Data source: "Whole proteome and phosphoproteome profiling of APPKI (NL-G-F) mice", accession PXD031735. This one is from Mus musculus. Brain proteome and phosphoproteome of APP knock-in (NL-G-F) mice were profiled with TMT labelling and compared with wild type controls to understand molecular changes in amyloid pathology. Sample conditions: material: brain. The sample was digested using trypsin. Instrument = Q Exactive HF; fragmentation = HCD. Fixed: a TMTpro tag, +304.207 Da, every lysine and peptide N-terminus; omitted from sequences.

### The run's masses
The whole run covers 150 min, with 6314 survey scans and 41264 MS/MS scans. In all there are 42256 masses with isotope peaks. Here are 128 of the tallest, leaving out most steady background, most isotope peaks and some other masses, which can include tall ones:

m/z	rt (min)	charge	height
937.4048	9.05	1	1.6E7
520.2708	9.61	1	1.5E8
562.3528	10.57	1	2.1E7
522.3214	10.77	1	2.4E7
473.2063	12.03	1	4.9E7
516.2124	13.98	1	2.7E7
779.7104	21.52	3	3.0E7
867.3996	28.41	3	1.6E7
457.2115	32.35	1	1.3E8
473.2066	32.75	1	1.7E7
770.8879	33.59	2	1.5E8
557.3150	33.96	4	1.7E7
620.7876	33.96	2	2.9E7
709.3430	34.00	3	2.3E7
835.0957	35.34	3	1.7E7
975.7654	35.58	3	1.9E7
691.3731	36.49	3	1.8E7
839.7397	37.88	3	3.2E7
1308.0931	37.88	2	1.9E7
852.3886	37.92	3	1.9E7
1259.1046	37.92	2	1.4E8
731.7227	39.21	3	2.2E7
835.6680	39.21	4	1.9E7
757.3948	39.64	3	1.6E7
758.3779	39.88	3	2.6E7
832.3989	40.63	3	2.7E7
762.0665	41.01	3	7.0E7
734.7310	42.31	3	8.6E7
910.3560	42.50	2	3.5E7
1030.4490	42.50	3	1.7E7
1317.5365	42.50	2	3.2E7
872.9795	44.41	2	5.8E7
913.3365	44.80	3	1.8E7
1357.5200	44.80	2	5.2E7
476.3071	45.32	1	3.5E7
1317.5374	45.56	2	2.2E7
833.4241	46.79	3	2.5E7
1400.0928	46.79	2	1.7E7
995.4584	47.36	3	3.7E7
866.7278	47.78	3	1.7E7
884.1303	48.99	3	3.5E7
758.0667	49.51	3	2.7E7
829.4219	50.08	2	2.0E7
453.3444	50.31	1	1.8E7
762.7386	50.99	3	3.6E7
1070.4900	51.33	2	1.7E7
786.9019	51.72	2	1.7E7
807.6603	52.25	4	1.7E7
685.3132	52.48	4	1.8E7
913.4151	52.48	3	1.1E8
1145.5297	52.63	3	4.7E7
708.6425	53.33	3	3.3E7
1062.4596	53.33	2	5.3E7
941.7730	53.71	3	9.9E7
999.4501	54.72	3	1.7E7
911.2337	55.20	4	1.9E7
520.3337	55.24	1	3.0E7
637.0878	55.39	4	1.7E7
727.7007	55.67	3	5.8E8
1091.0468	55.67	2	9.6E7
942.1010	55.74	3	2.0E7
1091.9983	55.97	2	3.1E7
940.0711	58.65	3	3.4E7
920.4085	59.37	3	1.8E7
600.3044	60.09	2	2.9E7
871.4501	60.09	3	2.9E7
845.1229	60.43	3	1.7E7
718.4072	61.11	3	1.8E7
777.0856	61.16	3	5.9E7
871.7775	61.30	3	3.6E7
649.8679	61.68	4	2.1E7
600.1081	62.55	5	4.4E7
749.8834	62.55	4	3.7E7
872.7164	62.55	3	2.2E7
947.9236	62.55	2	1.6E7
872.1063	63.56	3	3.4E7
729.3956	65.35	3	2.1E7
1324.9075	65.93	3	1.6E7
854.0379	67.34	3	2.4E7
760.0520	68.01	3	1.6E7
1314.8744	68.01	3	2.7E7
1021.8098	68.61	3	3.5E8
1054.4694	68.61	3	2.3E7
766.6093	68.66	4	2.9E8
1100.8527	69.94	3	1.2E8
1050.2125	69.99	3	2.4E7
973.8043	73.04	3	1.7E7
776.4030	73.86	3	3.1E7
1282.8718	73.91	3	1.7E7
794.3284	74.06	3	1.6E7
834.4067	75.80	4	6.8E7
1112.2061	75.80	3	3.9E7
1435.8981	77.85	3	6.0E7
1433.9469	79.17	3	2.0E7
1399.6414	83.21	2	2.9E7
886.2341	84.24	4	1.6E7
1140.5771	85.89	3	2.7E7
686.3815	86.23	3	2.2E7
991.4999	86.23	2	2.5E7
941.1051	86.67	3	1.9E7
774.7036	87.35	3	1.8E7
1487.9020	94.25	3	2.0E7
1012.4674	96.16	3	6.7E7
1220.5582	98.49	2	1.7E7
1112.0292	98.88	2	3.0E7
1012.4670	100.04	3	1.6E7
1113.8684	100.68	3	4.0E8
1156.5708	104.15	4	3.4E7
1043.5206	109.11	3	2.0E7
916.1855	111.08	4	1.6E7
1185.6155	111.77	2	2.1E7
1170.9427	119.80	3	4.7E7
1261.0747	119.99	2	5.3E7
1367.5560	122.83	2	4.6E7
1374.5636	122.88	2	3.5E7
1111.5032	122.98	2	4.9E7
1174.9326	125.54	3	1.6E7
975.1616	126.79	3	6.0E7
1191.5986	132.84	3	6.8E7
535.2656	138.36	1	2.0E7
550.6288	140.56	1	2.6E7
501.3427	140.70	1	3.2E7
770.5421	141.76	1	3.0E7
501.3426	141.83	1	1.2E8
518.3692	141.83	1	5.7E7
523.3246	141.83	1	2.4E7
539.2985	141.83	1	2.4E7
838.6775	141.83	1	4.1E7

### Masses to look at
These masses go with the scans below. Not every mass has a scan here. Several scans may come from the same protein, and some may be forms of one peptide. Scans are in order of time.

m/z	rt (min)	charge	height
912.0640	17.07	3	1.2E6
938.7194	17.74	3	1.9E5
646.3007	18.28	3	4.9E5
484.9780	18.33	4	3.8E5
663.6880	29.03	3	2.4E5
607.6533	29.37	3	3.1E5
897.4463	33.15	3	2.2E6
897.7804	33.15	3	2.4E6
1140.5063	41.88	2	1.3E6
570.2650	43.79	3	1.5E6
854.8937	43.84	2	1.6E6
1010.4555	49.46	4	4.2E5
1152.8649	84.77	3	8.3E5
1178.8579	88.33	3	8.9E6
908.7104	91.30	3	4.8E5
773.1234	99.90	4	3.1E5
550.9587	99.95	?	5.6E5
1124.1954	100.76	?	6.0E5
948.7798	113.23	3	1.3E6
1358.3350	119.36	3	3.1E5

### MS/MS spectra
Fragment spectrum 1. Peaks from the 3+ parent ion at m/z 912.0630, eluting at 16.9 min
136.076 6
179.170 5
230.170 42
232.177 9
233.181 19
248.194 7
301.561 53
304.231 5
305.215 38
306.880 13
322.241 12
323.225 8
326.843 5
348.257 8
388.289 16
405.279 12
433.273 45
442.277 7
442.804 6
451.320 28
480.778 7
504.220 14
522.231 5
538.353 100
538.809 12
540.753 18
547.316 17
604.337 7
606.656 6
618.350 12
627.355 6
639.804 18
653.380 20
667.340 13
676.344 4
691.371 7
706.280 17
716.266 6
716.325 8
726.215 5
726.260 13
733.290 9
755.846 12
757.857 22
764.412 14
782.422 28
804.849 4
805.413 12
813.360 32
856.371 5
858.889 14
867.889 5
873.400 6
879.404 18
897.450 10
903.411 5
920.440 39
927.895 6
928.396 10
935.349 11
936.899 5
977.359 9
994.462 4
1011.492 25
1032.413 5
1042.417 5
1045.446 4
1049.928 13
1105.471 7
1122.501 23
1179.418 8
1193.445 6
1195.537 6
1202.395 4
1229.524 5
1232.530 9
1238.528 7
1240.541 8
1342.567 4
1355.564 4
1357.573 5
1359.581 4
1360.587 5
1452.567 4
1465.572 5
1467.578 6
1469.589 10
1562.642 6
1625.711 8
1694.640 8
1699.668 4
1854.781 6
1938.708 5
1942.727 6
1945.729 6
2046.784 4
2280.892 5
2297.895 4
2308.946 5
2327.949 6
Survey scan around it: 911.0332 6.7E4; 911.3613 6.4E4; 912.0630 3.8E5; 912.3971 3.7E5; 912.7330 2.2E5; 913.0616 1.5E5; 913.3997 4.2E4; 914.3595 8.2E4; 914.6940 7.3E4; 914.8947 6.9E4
Putative peptide: QNGSNDSDRYS[Phospho]DNDEDSK
Estimated confidence: confident, 99%
Identified fragments:
ion	m/z
y(1)	451.32
y(2)	538.35
y(3)	653.38
y(4)	782.42
y(5)	897.45
y(6)	1011.49
b(1)	433.27
b(2)	547.32
b(3)	604.34
b(4)	691.37
b(5)	805.41
b(6)	920.44
b(8)	1122.50
b(9) 2+	639.80
y(4)-H2O	764.41
y(6)-NH3	994.46
y(8)-H3PO4	1195.54
y(10)-H3PO4 2+	757.86
y(12)-H3PO4 2+	858.89
y(16)-H3PO4 2+	1045.45
b(6)-NH3	903.41
b(8)-NH3	1105.47
b(11)-H3PO4 2+	755.85
b(12)-H3PO4	1625.71
b(12)-H3PO4 2+	813.36
b(14)-H3PO4	1854.78
b(14)-H3PO4 2+	927.90
b(16)-H3PO4 2+	1049.93
a(1)	405.28
precursor-H3PO4 3+	879.40
int. SDRY	522.23
imm Y	136.08
intact tag	305.22
b(14)-H3PO4 2+ M+1	928.40

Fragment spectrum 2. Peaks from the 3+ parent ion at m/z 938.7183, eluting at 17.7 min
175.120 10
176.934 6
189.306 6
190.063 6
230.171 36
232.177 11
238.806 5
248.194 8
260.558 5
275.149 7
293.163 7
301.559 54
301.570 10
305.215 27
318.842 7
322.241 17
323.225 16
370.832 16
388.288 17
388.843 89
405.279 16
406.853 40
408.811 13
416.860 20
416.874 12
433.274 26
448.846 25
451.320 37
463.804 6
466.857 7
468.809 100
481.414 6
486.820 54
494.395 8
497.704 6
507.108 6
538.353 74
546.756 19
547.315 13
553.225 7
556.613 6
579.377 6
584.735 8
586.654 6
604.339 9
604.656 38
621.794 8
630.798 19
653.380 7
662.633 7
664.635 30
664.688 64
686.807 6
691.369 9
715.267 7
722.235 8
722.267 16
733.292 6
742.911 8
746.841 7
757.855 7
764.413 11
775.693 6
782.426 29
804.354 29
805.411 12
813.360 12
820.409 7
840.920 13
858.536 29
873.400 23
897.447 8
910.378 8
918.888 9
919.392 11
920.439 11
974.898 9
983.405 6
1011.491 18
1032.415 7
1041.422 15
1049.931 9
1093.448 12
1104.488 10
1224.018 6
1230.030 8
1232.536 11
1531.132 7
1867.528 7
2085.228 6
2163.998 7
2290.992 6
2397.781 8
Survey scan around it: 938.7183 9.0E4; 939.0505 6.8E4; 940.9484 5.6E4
Against scan 1, this peptide measures about 79.97 Da heavier. Shared peaks include scan 1's b(5), b(6), y(1), y(2), y(3), y(4), y(5) and y(6).
Putative peptide: QNGSNDS[Phospho]DRYS[Phospho]DNDEDSK
Estimated confidence: probable, 85%
Other possibilities: QNGSNDS[Phospho]DRY[Phospho]SDNDEDSK - unlikely, 10%
Same sequence; the site is what is uncertain.
Identified fragments for the first candidate:
ion	m/z
y(1)	451.32
y(2)	538.35
y(3)	653.38
y(4)	782.43
y(5)	897.45
y(6)	1011.49
b(1)	433.27
b(2)	547.32
b(3)	604.34
b(4)	691.37
b(5)	805.41
b(6)	920.44
y(4)-H2O	764.41
y(10)-H3PO4 2+	757.86
b(8)-H3PO4	1104.49
b(9)-H3PO4 2+	630.80
a(1)	405.28
intact tag	305.22

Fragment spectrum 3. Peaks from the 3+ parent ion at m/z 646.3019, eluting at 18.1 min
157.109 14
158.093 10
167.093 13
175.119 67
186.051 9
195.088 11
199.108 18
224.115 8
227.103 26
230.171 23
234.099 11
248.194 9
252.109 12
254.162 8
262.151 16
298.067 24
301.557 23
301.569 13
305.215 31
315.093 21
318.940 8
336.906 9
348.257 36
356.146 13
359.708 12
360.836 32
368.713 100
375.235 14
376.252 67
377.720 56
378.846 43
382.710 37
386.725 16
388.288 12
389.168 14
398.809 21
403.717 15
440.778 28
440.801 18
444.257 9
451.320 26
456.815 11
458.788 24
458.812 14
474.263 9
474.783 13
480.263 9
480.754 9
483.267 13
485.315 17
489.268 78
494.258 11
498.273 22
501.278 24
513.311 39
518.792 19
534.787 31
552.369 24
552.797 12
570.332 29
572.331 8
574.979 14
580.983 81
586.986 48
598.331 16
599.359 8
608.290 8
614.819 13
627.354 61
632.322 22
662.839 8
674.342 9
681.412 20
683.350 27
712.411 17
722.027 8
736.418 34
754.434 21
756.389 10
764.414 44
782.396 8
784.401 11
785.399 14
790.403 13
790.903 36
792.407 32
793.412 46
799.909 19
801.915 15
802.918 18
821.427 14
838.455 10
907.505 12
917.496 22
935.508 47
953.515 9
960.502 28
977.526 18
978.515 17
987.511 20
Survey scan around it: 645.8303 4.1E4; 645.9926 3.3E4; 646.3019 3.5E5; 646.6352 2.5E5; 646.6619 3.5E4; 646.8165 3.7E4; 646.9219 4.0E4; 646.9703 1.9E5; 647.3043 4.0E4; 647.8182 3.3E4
Putative peptide: AHGGHPGS[Phospho]PRGS[Phospho]LSR
Estimated confidence: probable, 95%
Identified fragments:
ion	m/z
y(1)	175.12
y(2)	262.15
y(3)	375.24
b(1)	376.25
b(2)	513.31
b(3)	570.33
b(4)	627.35
b(5)	764.41
b(5) 2+	382.71
y(1)-H2O	157.11
y(1)-NH3	158.09
y(4)-H3PO4	444.26
y(5)-H3PO4	501.28
y(7)-H3PO4	754.43
y(7)-H3PO4 2+	377.72
b(8)-H3PO4	987.51
b(8)-H3PO4 2+	494.26
a(1)	348.26
a(2)	485.32
a(4)	599.36
a(5)	736.42
int. HGG	252.11
int. HGGH	389.17
intact tag	305.22

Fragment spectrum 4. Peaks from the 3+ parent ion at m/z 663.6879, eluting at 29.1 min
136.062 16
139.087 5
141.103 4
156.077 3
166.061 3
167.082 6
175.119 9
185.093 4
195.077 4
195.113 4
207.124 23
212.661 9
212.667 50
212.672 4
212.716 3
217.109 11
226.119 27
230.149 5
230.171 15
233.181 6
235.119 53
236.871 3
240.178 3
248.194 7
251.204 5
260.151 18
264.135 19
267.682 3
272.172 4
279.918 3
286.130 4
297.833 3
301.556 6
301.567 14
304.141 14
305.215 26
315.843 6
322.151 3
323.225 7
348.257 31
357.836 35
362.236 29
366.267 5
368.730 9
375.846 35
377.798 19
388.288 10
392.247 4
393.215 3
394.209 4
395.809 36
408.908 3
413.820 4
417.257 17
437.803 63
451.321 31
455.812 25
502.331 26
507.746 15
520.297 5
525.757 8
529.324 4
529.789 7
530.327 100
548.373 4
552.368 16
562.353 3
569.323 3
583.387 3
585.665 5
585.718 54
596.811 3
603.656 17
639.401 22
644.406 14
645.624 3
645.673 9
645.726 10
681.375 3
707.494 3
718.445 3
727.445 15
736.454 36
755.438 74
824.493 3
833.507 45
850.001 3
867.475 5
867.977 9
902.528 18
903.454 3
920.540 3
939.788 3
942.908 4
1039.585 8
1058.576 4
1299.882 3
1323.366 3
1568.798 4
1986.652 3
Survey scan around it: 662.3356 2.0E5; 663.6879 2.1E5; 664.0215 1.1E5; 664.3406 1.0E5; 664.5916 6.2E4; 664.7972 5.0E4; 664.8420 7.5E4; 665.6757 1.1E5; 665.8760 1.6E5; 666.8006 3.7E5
Putative peptide: GPAPQPHS[Phospho]PPSTK
Estimated confidence: confident, 99%
Identified fragments:
ion	m/z
y(1)	451.32
y(2)	552.37
y(3)	639.40
y(4)	736.45
y(4) 2+	368.73
y(5)	833.51
y(5) 2+	417.26
b(1)	362.24
b(3)	530.33
b(5)	755.44
y(2)-H2O 2+	267.68
y(4)-H2O	718.45
y(6)-H3PO4	902.53
y(7)-H3PO4	1039.59
y(7)-H3PO4 2+	520.30
y(10)-H3PO4 2+	681.38
b(8)-H3PO4	1058.58
b(8)-H3PO4 2+	529.79
a(3)	502.33
a(5)	727.45
int. PAPQ	394.21
intact tag	305.22

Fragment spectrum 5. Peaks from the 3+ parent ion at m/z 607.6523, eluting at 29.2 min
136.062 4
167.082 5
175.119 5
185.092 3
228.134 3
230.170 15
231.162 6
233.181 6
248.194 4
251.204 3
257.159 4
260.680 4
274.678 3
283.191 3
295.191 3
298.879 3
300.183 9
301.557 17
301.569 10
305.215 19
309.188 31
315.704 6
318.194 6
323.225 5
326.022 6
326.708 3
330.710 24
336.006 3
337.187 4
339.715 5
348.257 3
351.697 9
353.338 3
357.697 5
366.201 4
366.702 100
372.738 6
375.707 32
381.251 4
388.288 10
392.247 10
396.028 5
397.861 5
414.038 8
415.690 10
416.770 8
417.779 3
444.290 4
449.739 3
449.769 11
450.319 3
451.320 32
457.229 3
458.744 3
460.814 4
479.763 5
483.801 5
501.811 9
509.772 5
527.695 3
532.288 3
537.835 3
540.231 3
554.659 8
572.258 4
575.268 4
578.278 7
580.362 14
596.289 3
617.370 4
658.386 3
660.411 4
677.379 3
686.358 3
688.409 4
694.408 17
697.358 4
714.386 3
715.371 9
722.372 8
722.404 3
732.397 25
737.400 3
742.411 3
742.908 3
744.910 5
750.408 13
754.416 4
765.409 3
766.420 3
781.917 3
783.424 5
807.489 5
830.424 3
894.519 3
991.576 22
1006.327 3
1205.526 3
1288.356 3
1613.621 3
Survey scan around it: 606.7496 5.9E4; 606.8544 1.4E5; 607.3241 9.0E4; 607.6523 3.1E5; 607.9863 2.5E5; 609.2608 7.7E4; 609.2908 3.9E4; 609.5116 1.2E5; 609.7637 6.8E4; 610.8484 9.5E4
Putative peptide: RSS[Phospho]DPSLNEK
Estimated confidence: probable, 90%
Other possibilities: RS[Phospho]SDPSLNEK - unlikely, 5%
Same sequence; the site is what is uncertain.
Identified fragments for the first candidate:
ion	m/z
y(1)	451.32
y(2)	580.36
y(3)	694.41
y(4)	807.49
y(5)	894.52
y(6)	991.58
b(1) 2+	231.16
b(2) 2+	274.68
b(4) 2+	415.69
y(3)-NH3	677.38
b(3)-H3PO4	617.37
b(3)-H3PO4 2+	309.19
b(4)-H3PO4	732.40
b(4)-H3PO4 2+	366.70
b(6)-H3PO4 2+	458.74
intact tag	305.22

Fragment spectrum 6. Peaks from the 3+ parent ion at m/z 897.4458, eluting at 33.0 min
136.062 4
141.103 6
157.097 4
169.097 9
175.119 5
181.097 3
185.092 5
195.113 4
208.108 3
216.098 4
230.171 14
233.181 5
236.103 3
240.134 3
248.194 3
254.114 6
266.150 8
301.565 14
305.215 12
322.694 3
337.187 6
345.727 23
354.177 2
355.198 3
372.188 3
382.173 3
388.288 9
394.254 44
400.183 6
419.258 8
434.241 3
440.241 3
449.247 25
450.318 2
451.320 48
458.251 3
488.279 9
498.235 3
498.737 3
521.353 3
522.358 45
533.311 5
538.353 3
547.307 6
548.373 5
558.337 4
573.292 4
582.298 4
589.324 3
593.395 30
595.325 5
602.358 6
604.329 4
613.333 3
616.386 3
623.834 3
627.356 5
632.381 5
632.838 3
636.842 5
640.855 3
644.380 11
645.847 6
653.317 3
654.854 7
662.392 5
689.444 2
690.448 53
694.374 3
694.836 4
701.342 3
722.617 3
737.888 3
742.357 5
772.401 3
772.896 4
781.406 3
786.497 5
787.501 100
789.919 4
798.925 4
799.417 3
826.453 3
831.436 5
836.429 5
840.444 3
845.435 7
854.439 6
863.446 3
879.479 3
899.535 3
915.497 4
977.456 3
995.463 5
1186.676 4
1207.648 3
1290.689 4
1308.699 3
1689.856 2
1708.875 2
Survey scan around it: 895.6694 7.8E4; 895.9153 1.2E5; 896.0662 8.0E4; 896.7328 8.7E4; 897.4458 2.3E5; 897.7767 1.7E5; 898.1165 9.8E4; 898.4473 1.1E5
Putative peptide: NS[Phospho]RPSSPVNT[Phospho]PSSQPPAAK
Estimated confidence: likely, 65%
Other possibilities: NSRPSS[Phospho]PVNT[Phospho]PSSQPPAAK - unlikely, 15%; NS[Phospho]RPSS[Phospho]PVNTPSSQPPAAK - unlikely, 5%
Same sequence; the site is what is uncertain.
Identified fragments for the first candidate:
ion	m/z
y(1)	451.32
y(2)	522.36
y(3)	593.40
y(4)	690.45
y(4) 2+	345.73
y(5)	787.50
y(5) 2+	394.25
y(9)	1186.68
b(1)	419.26
b(3)	742.36
b(2)-H3PO4	488.28
b(3)-H3PO4	644.38
b(3)-H3PO4 2+	322.69
b(6)-H3PO4	915.50
b(6)-H2O	995.46
b(6)-H3PO4 2+	458.25
b(6)-H2O 2+	498.24
b(9)-H3PO4 2+	613.33
b(9)-H2O 2+	653.32
int. PA-CO	141.10
int. PS-CO	157.10
int. PA	169.10
int. PS	185.09
int. PP	195.11
int. SQ	216.10
int. PAA	240.13
int. PPA	266.15
int. PPAA	337.19
int. PSSQ	400.18
intact tag	305.22
b(6)-H2O 2+ M+1	498.74

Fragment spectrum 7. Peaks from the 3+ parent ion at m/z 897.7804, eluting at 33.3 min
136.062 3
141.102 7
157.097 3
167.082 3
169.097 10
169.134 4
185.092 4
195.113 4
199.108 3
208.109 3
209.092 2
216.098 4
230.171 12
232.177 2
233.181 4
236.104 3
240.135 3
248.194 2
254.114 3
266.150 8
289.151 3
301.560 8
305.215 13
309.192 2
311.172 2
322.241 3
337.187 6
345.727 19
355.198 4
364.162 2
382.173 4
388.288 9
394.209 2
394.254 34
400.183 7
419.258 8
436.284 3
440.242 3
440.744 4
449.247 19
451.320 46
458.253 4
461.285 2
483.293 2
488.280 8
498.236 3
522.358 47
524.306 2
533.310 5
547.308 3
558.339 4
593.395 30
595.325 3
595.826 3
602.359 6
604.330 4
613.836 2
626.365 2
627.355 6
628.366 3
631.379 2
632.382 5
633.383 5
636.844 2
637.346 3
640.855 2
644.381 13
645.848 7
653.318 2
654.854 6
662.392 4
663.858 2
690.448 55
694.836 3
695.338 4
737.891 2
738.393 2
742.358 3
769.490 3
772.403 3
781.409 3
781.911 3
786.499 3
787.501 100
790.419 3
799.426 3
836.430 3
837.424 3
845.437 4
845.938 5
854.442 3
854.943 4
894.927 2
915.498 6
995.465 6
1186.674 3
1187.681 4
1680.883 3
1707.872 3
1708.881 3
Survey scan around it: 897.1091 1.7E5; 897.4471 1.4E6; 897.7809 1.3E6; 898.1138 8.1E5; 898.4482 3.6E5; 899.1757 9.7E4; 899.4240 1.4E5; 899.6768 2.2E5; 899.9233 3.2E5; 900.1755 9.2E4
Putative peptide: NS[Phospho]RPSSPVNT[Phospho]PSSQPPAAK at M+1
Estimated confidence: unlikely, 25%
Other possibilities: NSRPSS[Phospho]PVNT[Phospho]PSSQPPAAK at M+1 - unlikely, 15%; NS[Phospho]RPSS[Phospho]PVNTPSSQPPAAK at M+1 - unlikely, 15%; NS[Phospho]RPSSPVNTPSS[Phospho]QPPAAK at M+1 - unlikely, 10%; none of these - unlikely, 35%
Same sequence; the site is what is uncertain.
Identified fragments for the first candidate:
ion	m/z
y(1)	451.32
y(2)	522.36
y(3)	593.40
y(4)	690.45
y(4) 2+	345.73
y(5)	787.50
y(5) 2+	394.25
y(9)	1186.67
b(1)	419.26
b(3)	742.36
b(2)-H3PO4	488.28
b(3)-H3PO4	644.38
b(6)-H3PO4	915.50
b(6)-H2O	995.47
b(6)-H3PO4 2+	458.25
b(6)-H2O 2+	498.24
b(9)-H2O 2+	653.32
int. PA-CO	141.10
int. PS-CO	157.10
int. PS-H2O	167.08
int. PA	169.10
int. PS	185.09
int. PP	195.11
int. SQ	216.10
int. PAA	240.14
int. PPA	266.15
int. PVN	311.17
int. PPAA	337.19
int. QPPA	394.21
int. PSSQ	400.18
intact tag	305.22
y(9) M+1	1187.68

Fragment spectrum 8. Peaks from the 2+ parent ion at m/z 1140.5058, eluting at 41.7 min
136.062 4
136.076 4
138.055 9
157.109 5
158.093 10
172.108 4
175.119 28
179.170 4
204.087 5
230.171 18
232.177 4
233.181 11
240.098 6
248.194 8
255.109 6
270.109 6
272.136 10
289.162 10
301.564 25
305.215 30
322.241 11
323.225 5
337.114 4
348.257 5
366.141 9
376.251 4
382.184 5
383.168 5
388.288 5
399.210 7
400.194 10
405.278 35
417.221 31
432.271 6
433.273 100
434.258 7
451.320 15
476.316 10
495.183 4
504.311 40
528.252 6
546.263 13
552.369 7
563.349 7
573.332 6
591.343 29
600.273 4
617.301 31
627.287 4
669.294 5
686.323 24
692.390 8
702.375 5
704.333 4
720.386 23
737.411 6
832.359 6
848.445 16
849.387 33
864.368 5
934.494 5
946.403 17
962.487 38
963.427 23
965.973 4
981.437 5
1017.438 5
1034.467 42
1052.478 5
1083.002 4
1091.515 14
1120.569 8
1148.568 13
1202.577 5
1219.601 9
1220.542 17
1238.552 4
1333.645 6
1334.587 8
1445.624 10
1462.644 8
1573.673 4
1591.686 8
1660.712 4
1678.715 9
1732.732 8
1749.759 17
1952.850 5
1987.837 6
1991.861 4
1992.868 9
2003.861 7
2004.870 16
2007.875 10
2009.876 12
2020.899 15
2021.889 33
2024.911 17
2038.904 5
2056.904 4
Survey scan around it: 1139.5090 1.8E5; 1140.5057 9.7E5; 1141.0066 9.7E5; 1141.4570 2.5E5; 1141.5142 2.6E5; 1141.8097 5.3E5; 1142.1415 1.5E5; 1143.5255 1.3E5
Putative peptide: QASEQNWANYS[Phospho]AEQNR
Estimated confidence: confident, 99%
Identified fragments:
ion	m/z
y(1)	175.12
y(2)	289.16
y(3)	417.22
y(4)	546.26
y(5)	617.30
b(1)	433.27
b(2)	504.31
b(3)	591.34
b(4)	720.39
b(5)	848.45
b(6)	962.49
b(7)	1148.57
b(8)	1219.60
b(9)	1333.65
b(14)	1991.86
y(1)-H2O	157.11
y(1)-NH3	158.09
y(2)-NH3	272.14
y(3)-H2O	399.21
y(3)-NH3	400.19
y(4)-H2O	528.25
y(5)-NH3	600.27
y(6)-H3PO4	686.32
y(7)-H3PO4	849.39
y(8)-H3PO4	963.43
y(9)-H3PO4	1034.47
y(10)-H3PO4	1220.54
y(11)-H3PO4	1334.59
y(12)-H3PO4	1462.64
y(13)-H3PO4	1591.69
y(14)-H3PO4	1678.72
y(15)-H3PO4	1749.76
b(3)-H2O	573.33
b(4)-H2O	702.38
b(8)-NH3	1202.58
a(1)	405.28
a(2)	476.32
a(3)	563.35
a(4)	692.39
a(6)	934.49
a(7)	1120.57
precursor-H3PO4 2+	1091.52
imm Y	136.08
intact tag	305.22
b(14) M+1	1992.87

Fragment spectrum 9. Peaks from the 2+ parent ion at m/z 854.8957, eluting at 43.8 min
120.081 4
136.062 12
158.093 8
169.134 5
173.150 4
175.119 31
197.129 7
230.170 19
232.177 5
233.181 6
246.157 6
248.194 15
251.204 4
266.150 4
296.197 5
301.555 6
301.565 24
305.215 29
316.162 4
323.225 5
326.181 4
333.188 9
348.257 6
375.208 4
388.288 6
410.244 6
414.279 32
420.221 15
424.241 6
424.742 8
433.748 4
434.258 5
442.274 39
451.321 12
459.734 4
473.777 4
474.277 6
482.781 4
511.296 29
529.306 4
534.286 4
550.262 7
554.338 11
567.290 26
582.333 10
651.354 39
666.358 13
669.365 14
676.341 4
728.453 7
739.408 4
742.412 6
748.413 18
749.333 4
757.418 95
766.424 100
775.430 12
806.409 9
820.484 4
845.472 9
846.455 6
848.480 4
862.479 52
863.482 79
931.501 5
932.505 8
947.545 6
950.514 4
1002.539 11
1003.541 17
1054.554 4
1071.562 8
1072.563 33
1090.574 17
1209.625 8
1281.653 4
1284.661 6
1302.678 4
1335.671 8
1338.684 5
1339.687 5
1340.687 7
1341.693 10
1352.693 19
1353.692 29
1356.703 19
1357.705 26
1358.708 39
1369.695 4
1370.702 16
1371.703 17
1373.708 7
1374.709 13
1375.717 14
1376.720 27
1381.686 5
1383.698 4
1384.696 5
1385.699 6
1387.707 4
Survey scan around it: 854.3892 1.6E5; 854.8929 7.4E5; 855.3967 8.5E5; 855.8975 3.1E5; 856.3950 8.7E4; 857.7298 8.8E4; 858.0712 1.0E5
Putative peptide: HS[Phospho]AS[Phospho]PVVFSSAR
Estimated confidence: confident, 99%
Identified fragments:
ion	m/z
y(1)	175.12
y(2)	246.16
y(3)	333.19
y(4)	420.22
y(5)	567.29
y(6)	666.36
y(8)	862.48
b(1)	442.27
y(1)-NH3	158.09
y(3)-NH3	316.16
y(5)-NH3	550.26
y(9)-H3PO4	931.50
y(10)-H3PO4	1002.54
b(2)-H3PO4	511.30
b(3)-H3PO4	582.33
b(4)-H3PO4	749.33
a(1)	414.28
int. PVV	296.20
imm F	120.08
intact tag	305.22

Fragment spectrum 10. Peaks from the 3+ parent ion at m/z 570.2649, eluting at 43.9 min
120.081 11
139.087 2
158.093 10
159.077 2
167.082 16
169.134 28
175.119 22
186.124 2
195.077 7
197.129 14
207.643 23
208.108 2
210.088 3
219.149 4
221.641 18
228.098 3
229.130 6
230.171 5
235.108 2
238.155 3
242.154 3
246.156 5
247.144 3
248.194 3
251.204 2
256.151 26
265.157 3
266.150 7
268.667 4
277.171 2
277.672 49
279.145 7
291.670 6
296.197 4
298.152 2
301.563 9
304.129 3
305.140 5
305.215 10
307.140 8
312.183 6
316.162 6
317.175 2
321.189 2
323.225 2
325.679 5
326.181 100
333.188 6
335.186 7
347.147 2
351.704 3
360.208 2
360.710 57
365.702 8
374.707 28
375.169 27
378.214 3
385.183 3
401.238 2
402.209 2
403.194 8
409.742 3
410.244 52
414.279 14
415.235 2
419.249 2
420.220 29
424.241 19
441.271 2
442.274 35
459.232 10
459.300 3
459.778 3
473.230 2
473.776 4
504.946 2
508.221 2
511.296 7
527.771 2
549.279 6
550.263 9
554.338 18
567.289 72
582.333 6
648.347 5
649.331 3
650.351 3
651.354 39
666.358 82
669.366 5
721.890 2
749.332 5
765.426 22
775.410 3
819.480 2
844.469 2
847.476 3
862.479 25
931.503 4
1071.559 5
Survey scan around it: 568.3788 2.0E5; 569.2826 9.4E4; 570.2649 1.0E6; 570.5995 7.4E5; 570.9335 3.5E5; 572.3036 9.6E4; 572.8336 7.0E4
The same neutral mass as scan 9, at another charge and at about the same time. Recurring here: scan 9's b(1), y(1), y(2), y(3), y(4), y(5), y(6) and y(8).
Putative peptide: HS[Phospho]AS[Phospho]PVVFSSAR
Estimated confidence: confident, 99%
Identified fragments:
ion	m/z
y(1)	175.12
y(2)	246.16
y(3)	333.19
y(4)	420.22
y(5)	567.29
y(6)	666.36
y(7)	765.43
y(8)	862.48
b(1)	442.27
b(1) 2+	221.64
b(2) 2+	305.14
y(1)-NH3	158.09
y(2)-NH3	229.13
y(3)-NH3	316.16
y(4)-H2O	402.21
y(4)-NH3	403.19
y(5)-H2O	549.28
y(5)-NH3	550.26
y(6)-H2O	648.35
y(6)-NH3	649.33
y(7)-NH3 2+	374.71
y(8)-H2O	844.47
y(9)-H3PO4	931.50
b(2)-H3PO4	511.30
b(2)-H3PO4 2+	256.15
b(3)-H3PO4	582.33
b(3)-H3PO4 2+	291.67
b(4)-H3PO4	749.33
b(4)-H3PO4 2+	375.17
b(6)-H3PO4 2+	473.23
a(1)	414.28
int. SA	159.08
int. PV-CO	169.13
int. PV	197.13
int. VF-CO	219.15
int. FS	235.11
int. VF	247.14
int. PVV	296.20
imm F	120.08
intact tag	305.22

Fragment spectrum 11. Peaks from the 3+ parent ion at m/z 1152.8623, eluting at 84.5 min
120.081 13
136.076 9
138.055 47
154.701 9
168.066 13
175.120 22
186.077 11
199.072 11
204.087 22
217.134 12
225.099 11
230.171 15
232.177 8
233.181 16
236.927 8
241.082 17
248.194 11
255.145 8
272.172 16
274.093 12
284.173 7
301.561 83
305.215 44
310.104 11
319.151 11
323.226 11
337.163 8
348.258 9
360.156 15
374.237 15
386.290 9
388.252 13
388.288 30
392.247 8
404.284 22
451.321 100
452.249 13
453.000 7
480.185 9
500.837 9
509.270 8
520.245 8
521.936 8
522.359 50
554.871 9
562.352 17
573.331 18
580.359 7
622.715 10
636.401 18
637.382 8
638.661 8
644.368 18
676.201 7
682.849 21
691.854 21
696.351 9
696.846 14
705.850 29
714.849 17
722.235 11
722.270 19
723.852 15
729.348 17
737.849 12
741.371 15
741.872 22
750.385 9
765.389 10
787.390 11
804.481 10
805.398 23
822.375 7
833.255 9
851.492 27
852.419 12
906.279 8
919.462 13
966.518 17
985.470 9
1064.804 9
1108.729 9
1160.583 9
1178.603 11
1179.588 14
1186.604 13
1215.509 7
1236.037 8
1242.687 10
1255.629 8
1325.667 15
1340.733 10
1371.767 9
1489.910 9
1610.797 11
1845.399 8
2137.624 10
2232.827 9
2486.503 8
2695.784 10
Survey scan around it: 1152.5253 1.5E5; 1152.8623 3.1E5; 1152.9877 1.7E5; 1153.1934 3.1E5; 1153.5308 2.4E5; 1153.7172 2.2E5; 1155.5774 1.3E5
Putative peptide: M[Oxidation]GQAGST[Phospho]ISN[Deamidated]SHAQPFDFPDDSQNAK at M+1
Estimated confidence: probable, 85%
Other possibilities: none of these - unlikely, 15%
Identified fragments:
ion	m/z
y(1)	451.32
y(2)	522.36
y(3)	636.40
y(5)	851.49
y(6)	966.52
y(8)	1178.60
y(9)	1325.67
b(1)	452.25
b(2)	509.27
b(5)	765.39
b(6)	852.42
y(8)-H2O	1160.58
b(3)-CH4SO	573.33
b(4)-CH4SO	644.37
b(12)-H3PO4 2+	737.85
int. HAQ	337.16
int. PFD	360.16
imm F	120.08
intact tag	305.22

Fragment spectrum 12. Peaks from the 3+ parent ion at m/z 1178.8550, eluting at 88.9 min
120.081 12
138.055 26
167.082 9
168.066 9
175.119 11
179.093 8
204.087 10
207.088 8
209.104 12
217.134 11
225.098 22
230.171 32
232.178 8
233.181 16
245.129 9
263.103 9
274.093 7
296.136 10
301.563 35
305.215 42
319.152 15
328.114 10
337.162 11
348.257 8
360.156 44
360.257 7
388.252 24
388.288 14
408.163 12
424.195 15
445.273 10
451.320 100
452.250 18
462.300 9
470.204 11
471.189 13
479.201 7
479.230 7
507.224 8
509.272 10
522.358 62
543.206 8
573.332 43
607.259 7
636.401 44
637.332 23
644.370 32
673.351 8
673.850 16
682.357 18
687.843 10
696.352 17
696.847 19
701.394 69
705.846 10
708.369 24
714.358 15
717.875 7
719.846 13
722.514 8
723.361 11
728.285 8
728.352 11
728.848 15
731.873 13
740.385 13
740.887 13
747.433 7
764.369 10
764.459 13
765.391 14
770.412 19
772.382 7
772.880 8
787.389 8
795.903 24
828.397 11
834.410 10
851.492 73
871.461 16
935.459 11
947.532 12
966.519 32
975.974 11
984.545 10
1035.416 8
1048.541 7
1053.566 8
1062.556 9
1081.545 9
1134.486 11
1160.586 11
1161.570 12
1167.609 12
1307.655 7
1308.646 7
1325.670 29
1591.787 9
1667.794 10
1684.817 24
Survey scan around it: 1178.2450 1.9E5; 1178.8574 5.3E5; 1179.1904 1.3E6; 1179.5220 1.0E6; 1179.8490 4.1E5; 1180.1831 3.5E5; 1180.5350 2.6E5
Putative peptide: M[Oxidation]GQAGS[Phospho]TISNS[Phospho]HAQPFDFPDDSQNAK
Estimated confidence: unlikely, 35%
Other possibilities: M[Oxidation]GQAGS[Phospho]TIS[Phospho]NSHAQPFDFPDDSQNAK - unlikely, 25%; M[Oxidation]GQAGST[Phospho]ISNS[Phospho]HAQPFDFPDDSQNAK - unlikely, 15%; M[Oxidation]GQAGST[Phospho]IS[Phospho]NSHAQPFDFPDDSQNAK - unlikely, 15%
Same sequence; the site is what is uncertain.
Identified fragments for the first candidate:
ion	m/z
y(1)	451.32
y(2)	522.36
y(3)	636.40
y(4)	764.46
y(5)	851.49
y(6)	966.52
y(7)	1081.55
y(9)	1325.67
y(12)	1684.82
b(1)	452.25
b(2)	509.27
b(3)	637.33
b(4)	708.37
b(5)	765.39
y(4)-NH3	747.43
y(8)-H2O	1160.59
y(8)-NH3	1161.57
y(9)-H2O	1307.66
y(9)-NH3	1308.65
y(12)-NH3	1667.79
b(2)-CH4SO	445.27
b(3)-CH4SO	573.33
b(4)-CH4SO	644.37
b(5)-CH4SO	701.39
b(6)-H3PO4	834.41
b(7)-H3PO4	935.46
b(8)-H3PO4	1048.54
int. PDD	328.11
int. HAQ	337.16
int. PFD	360.16
int. PFDF	507.22
int. PDDSQ	543.21
imm F	120.08
intact tag	305.22

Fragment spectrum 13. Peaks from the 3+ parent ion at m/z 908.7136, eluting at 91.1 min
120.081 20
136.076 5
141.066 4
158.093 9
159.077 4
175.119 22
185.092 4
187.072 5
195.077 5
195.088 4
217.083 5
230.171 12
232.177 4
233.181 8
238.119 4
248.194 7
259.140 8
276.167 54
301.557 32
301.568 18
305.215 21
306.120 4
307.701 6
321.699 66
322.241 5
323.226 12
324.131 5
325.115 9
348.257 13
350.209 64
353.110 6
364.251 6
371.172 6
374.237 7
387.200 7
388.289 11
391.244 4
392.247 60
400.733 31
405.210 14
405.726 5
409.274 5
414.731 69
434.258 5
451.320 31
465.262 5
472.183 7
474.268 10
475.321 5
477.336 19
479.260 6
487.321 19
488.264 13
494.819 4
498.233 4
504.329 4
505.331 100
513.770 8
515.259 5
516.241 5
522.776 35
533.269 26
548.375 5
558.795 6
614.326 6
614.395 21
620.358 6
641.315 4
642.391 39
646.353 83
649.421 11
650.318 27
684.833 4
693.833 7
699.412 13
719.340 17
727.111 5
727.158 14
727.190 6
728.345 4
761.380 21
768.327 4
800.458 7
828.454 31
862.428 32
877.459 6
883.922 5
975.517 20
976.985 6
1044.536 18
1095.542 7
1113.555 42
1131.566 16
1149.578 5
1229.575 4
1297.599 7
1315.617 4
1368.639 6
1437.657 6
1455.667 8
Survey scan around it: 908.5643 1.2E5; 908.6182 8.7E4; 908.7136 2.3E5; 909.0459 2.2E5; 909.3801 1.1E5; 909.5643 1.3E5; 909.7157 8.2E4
Putative peptide: SLHGEFS[Phospho]AS[Phospho]DS[Phospho]SLTDIQETR
Estimated confidence: likely, 65%
Other possibilities: SLHGEFS[Phospho]AS[Phospho]DSS[Phospho]LTDIQETR - unlikely, 20%; none of these - unlikely, 15%
Same sequence; the site is what is uncertain.
Identified fragments for the first candidate:
ion	m/z
y(1)	175.12
y(2)	276.17
y(3)	405.21
y(4)	533.27
y(5)	646.35
y(6)	761.38
y(7)	862.43
b(1)	392.25
b(2)	505.33
b(3)	642.39
b(3) 2+	321.70
b(4)	699.41
b(4) 2+	350.21
b(5)	828.45
b(5) 2+	414.73
b(6)	975.52
b(6) 2+	488.26
y(1)-NH3	158.09
y(2)-NH3	259.14
y(3)-H2O	387.20
y(4)-H2O	515.26
y(4)-NH3	516.24
y(10)-H3PO4	1131.57
b(2)-H2O	487.32
b(5)-H2O 2+	405.73
b(6)-H2O 2+	479.26
b(7)-H3PO4	1044.54
b(7)-H3PO4 2+	522.78
a(1)	364.25
a(2)	477.34
a(3)	614.40
a(5)	800.46
int. GE-CO	159.08
int. GE	187.07
int. HG	195.09
int. TD	217.08
int. HGE-H2O	306.12
int. HGE	324.13
imm F	120.08
intact tag	305.22

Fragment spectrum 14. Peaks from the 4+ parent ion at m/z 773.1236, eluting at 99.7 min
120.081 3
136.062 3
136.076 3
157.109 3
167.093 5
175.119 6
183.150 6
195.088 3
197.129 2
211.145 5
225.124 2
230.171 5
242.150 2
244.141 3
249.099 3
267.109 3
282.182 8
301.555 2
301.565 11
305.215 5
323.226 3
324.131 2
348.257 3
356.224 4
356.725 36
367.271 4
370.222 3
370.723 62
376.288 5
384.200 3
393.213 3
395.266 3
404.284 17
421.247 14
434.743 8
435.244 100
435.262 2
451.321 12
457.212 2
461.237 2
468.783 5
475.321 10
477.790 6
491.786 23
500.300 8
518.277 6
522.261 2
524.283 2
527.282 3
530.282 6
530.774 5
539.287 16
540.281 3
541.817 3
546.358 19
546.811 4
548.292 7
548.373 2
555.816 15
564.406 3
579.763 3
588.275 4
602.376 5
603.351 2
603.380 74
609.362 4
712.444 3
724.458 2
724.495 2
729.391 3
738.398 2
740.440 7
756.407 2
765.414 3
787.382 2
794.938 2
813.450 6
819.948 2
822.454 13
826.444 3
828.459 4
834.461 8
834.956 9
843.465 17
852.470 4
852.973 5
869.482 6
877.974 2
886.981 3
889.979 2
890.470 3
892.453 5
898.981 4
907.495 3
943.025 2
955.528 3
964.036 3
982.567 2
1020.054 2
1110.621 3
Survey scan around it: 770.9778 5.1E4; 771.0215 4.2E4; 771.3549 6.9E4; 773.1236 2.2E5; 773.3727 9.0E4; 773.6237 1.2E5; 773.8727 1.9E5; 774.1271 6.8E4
Putative peptide: VAAGHELQPLAIVDQRPSS[Phospho]RAS[Phospho]S[Phospho]R
Estimated confidence: unlikely, 30%
Other possibilities: VAAGHELQPLAIVDQRPS[Phospho]S[Phospho]RASS[Phospho]R - unlikely, 25%; VAAGHELQPLAIVDQRPS[Phospho]SRAS[Phospho]S[Phospho]R - unlikely, 25%; VAAGHELQPLAIVDQRPS[Phospho]S[Phospho]RAS[Phospho]SR - unlikely, 5%
Same sequence; the site is what is uncertain.
Identified fragments for the first candidate:
ion	m/z
y(1)	175.12
b(1)	404.28
b(2)	475.32
b(3)	546.36
b(4)	603.38
b(5)	740.44
b(5) 2+	370.72
b(6)	869.48
b(6) 2+	435.24
b(7)	982.57
b(7) 2+	491.79
b(8)	1110.62
b(8) 2+	555.82
y(1)-H2O	157.11
y(2)-H3PO4	244.14
b(8)-H2O 2+	546.81
a(1)	376.29
a(5)	712.44
int. GH-CO	167.09
int. PL-CO	183.15
int. GH	195.09
int. PL	211.15
int. LQ	242.15
int. HE-H2O	249.10
int. HE	267.11
int. PLA	282.18
int. GHE	324.13
int. PLAI	395.27
int. PLAIVD	609.36
intact tag	305.22

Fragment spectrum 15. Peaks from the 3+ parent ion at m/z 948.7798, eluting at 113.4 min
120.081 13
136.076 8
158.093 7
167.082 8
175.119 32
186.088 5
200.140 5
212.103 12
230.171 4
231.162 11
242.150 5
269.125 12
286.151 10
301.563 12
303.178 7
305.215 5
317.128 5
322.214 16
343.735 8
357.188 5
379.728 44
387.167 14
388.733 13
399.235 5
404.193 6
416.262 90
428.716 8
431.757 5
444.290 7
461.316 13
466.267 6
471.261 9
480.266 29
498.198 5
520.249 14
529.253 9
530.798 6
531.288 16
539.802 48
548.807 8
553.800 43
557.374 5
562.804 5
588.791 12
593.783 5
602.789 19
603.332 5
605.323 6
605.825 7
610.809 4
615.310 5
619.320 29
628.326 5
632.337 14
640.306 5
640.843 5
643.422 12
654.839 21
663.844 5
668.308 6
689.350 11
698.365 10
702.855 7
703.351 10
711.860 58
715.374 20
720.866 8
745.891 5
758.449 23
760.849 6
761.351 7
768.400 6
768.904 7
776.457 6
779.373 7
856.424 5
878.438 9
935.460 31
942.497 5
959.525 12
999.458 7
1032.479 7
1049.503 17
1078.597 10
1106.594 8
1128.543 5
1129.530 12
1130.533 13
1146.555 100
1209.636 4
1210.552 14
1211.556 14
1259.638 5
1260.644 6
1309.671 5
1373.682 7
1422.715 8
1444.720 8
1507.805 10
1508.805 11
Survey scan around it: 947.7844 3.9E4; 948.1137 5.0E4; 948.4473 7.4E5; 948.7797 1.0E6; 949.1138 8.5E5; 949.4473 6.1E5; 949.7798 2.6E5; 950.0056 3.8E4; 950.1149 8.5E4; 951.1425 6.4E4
Putative peptide: unidentified

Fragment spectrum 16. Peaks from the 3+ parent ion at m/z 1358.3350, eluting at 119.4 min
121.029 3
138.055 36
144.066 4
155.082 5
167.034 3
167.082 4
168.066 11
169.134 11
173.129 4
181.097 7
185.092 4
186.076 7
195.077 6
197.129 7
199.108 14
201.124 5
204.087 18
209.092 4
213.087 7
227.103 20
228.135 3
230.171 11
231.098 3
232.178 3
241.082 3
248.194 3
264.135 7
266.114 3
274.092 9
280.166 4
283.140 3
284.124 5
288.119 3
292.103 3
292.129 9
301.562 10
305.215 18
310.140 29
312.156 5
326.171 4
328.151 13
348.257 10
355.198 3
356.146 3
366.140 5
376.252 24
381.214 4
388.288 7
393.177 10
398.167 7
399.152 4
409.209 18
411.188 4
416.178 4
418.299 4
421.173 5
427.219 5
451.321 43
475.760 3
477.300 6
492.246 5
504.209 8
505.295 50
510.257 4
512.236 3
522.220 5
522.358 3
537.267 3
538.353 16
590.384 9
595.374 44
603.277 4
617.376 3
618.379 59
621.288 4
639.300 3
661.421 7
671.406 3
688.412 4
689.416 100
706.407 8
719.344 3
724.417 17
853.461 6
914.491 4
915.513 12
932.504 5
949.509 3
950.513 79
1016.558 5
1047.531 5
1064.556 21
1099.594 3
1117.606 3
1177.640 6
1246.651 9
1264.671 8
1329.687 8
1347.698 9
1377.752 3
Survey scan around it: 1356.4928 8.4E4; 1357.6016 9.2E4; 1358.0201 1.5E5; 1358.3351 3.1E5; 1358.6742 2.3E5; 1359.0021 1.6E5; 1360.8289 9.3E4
Putative peptide: AELAPETTETPVET[Phospho]PETVQ[Deamidated]ATDLSLNPEEGSK
Estimated confidence: possible, 45%
Other possibilities: AELAPETTETPVET[Phospho]PETVQATDLSLNPEEGSK at M+1 - unlikely, 25%; AELAPETTETPVETPETVQAT[Phospho]DLSLNPEEGSK at M+1 - unlikely, 10%; AELAPETTETPVETPET[Phospho]VQATDLSLNPEEGSK at M+1 - unlikely, 5%; none of these - unlikely, 15%
Identified fragments for the first candidate:
ion	m/z
y(1)	451.32
y(2)	538.35
y(3)	595.37
y(4)	724.42
y(5)	853.46
y(6)	950.51
y(6) 2+	475.76
y(7)	1064.56
y(8)	1177.64
y(9)	1264.67
y(10)	1377.75
b(1)	376.25
b(2)	505.30
b(3)	618.38
b(4)	689.42
b(6)	915.51
b(7)	1016.56
b(8)	1117.61
b(9)	1246.65
b(10)	1347.70
y(4)-H2O	706.41
y(6)-H2O	932.50
y(7)-NH3	1047.53
b(4)-H2O	671.41
b(8)-H2O	1099.59
b(10)-H2O	1329.69
a(1)	348.26
a(2)	477.30
a(3)	590.38
a(4)	661.42
int. PV-CO	169.13
int. TV-CO	173.13
int. TP-H2O	181.10
int. PV	197.13
int. TP	199.11
int. TV	201.12
int. PE-H2O	209.09
int. ET-H2O	213.09
int. PE	227.10
int. LN	228.14
int. ET	231.10
int. ATD	288.12
int. PET-H2O	310.14
int. PVE	326.17
int. PET	328.15
int. PEE	356.15
int. ETPV	427.22
intact tag	305.22

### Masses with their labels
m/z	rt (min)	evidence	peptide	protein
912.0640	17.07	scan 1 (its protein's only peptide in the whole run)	QNGSNDSDRYS[Phospho]DNDEDSK	Tmpo (rests on one peptide)
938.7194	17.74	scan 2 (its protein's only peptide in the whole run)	QNGSNDS[Phospho]DRYS[Phospho]DNDEDSK (site uncertain)	Tmpo (rests on one peptide)
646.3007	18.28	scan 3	AHGGHPGS[Phospho]PRGS[Phospho]LSR	Prrt2
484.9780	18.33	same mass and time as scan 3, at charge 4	AHGGHPGS[Phospho]PRGS[Phospho]LSR	Prrt2
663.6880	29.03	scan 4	GPAPQPHS[Phospho]PPSTK	Prrt2
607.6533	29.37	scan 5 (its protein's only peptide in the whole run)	RSS[Phospho]DPSLNEK (site uncertain)	Mtmr3 (rests on one peptide)
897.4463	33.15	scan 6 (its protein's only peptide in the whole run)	NS[Phospho]RPSSPVNT[Phospho]PSSQPPAAK (site uncertain)	Enah (rests on one peptide)
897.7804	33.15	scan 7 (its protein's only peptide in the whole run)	NS[Phospho]RPSSPVNT[Phospho]PSSQPPAAK at M+1 (only a guess)	Enah, if the peptide is right (rests on one peptide)
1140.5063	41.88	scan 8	QASEQNWANYS[Phospho]AEQNR	Gja1
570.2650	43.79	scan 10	HS[Phospho]AS[Phospho]PVVFSSAR	Sipa1l1
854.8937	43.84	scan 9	HS[Phospho]AS[Phospho]PVVFSSAR	Sipa1l1
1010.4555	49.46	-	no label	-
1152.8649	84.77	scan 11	M[Oxidation]GQAGST[Phospho]ISN[Deamidated]SHAQPFDFPDDSQNAK at M+1	Gja1
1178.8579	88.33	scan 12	M[Oxidation]GQAGS[Phospho]TISNS[Phospho]HAQPFDFPDDSQNAK (site uncertain)	Gja1
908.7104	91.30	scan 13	SLHGEFS[Phospho]AS[Phospho]DS[Phospho]SLTDIQETR (site uncertain)	Sipa1l1
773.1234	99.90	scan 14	VAAGHELQPLAIVDQRPSS[Phospho]RAS[Phospho]S[Phospho]R (site uncertain)	Gja1
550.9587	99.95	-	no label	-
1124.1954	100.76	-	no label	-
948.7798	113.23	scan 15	no label	-
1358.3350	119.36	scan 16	AELAPETTETPVET[Phospho]PETVQ[Deamidated]ATDLSLNPEEGSK (modification uncertain)	Prrt2

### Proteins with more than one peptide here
- Scans 3, 4 and 16: 3 peptides of Proline-rich transmembrane protein 2 (Prrt2, E9PUL5). These scans cover residues 65-96, 201-213 and 237-251 of its 346 residues.
- Scans 8, 11, 12 and 14: 3 peptides of Gap junction alpha-1 protein (Gja1, P23242). These scans cover residues 304-345 and 347-370 of its 382 residues.
- Scans 9, 10 and 13: 2 peptides of Signal-induced proliferation-associated 1-like protein 1 (Sipa1l1, Q8C0T5). These scans cover residues 1409-1420 and 1618-1637 of its 1782 residues.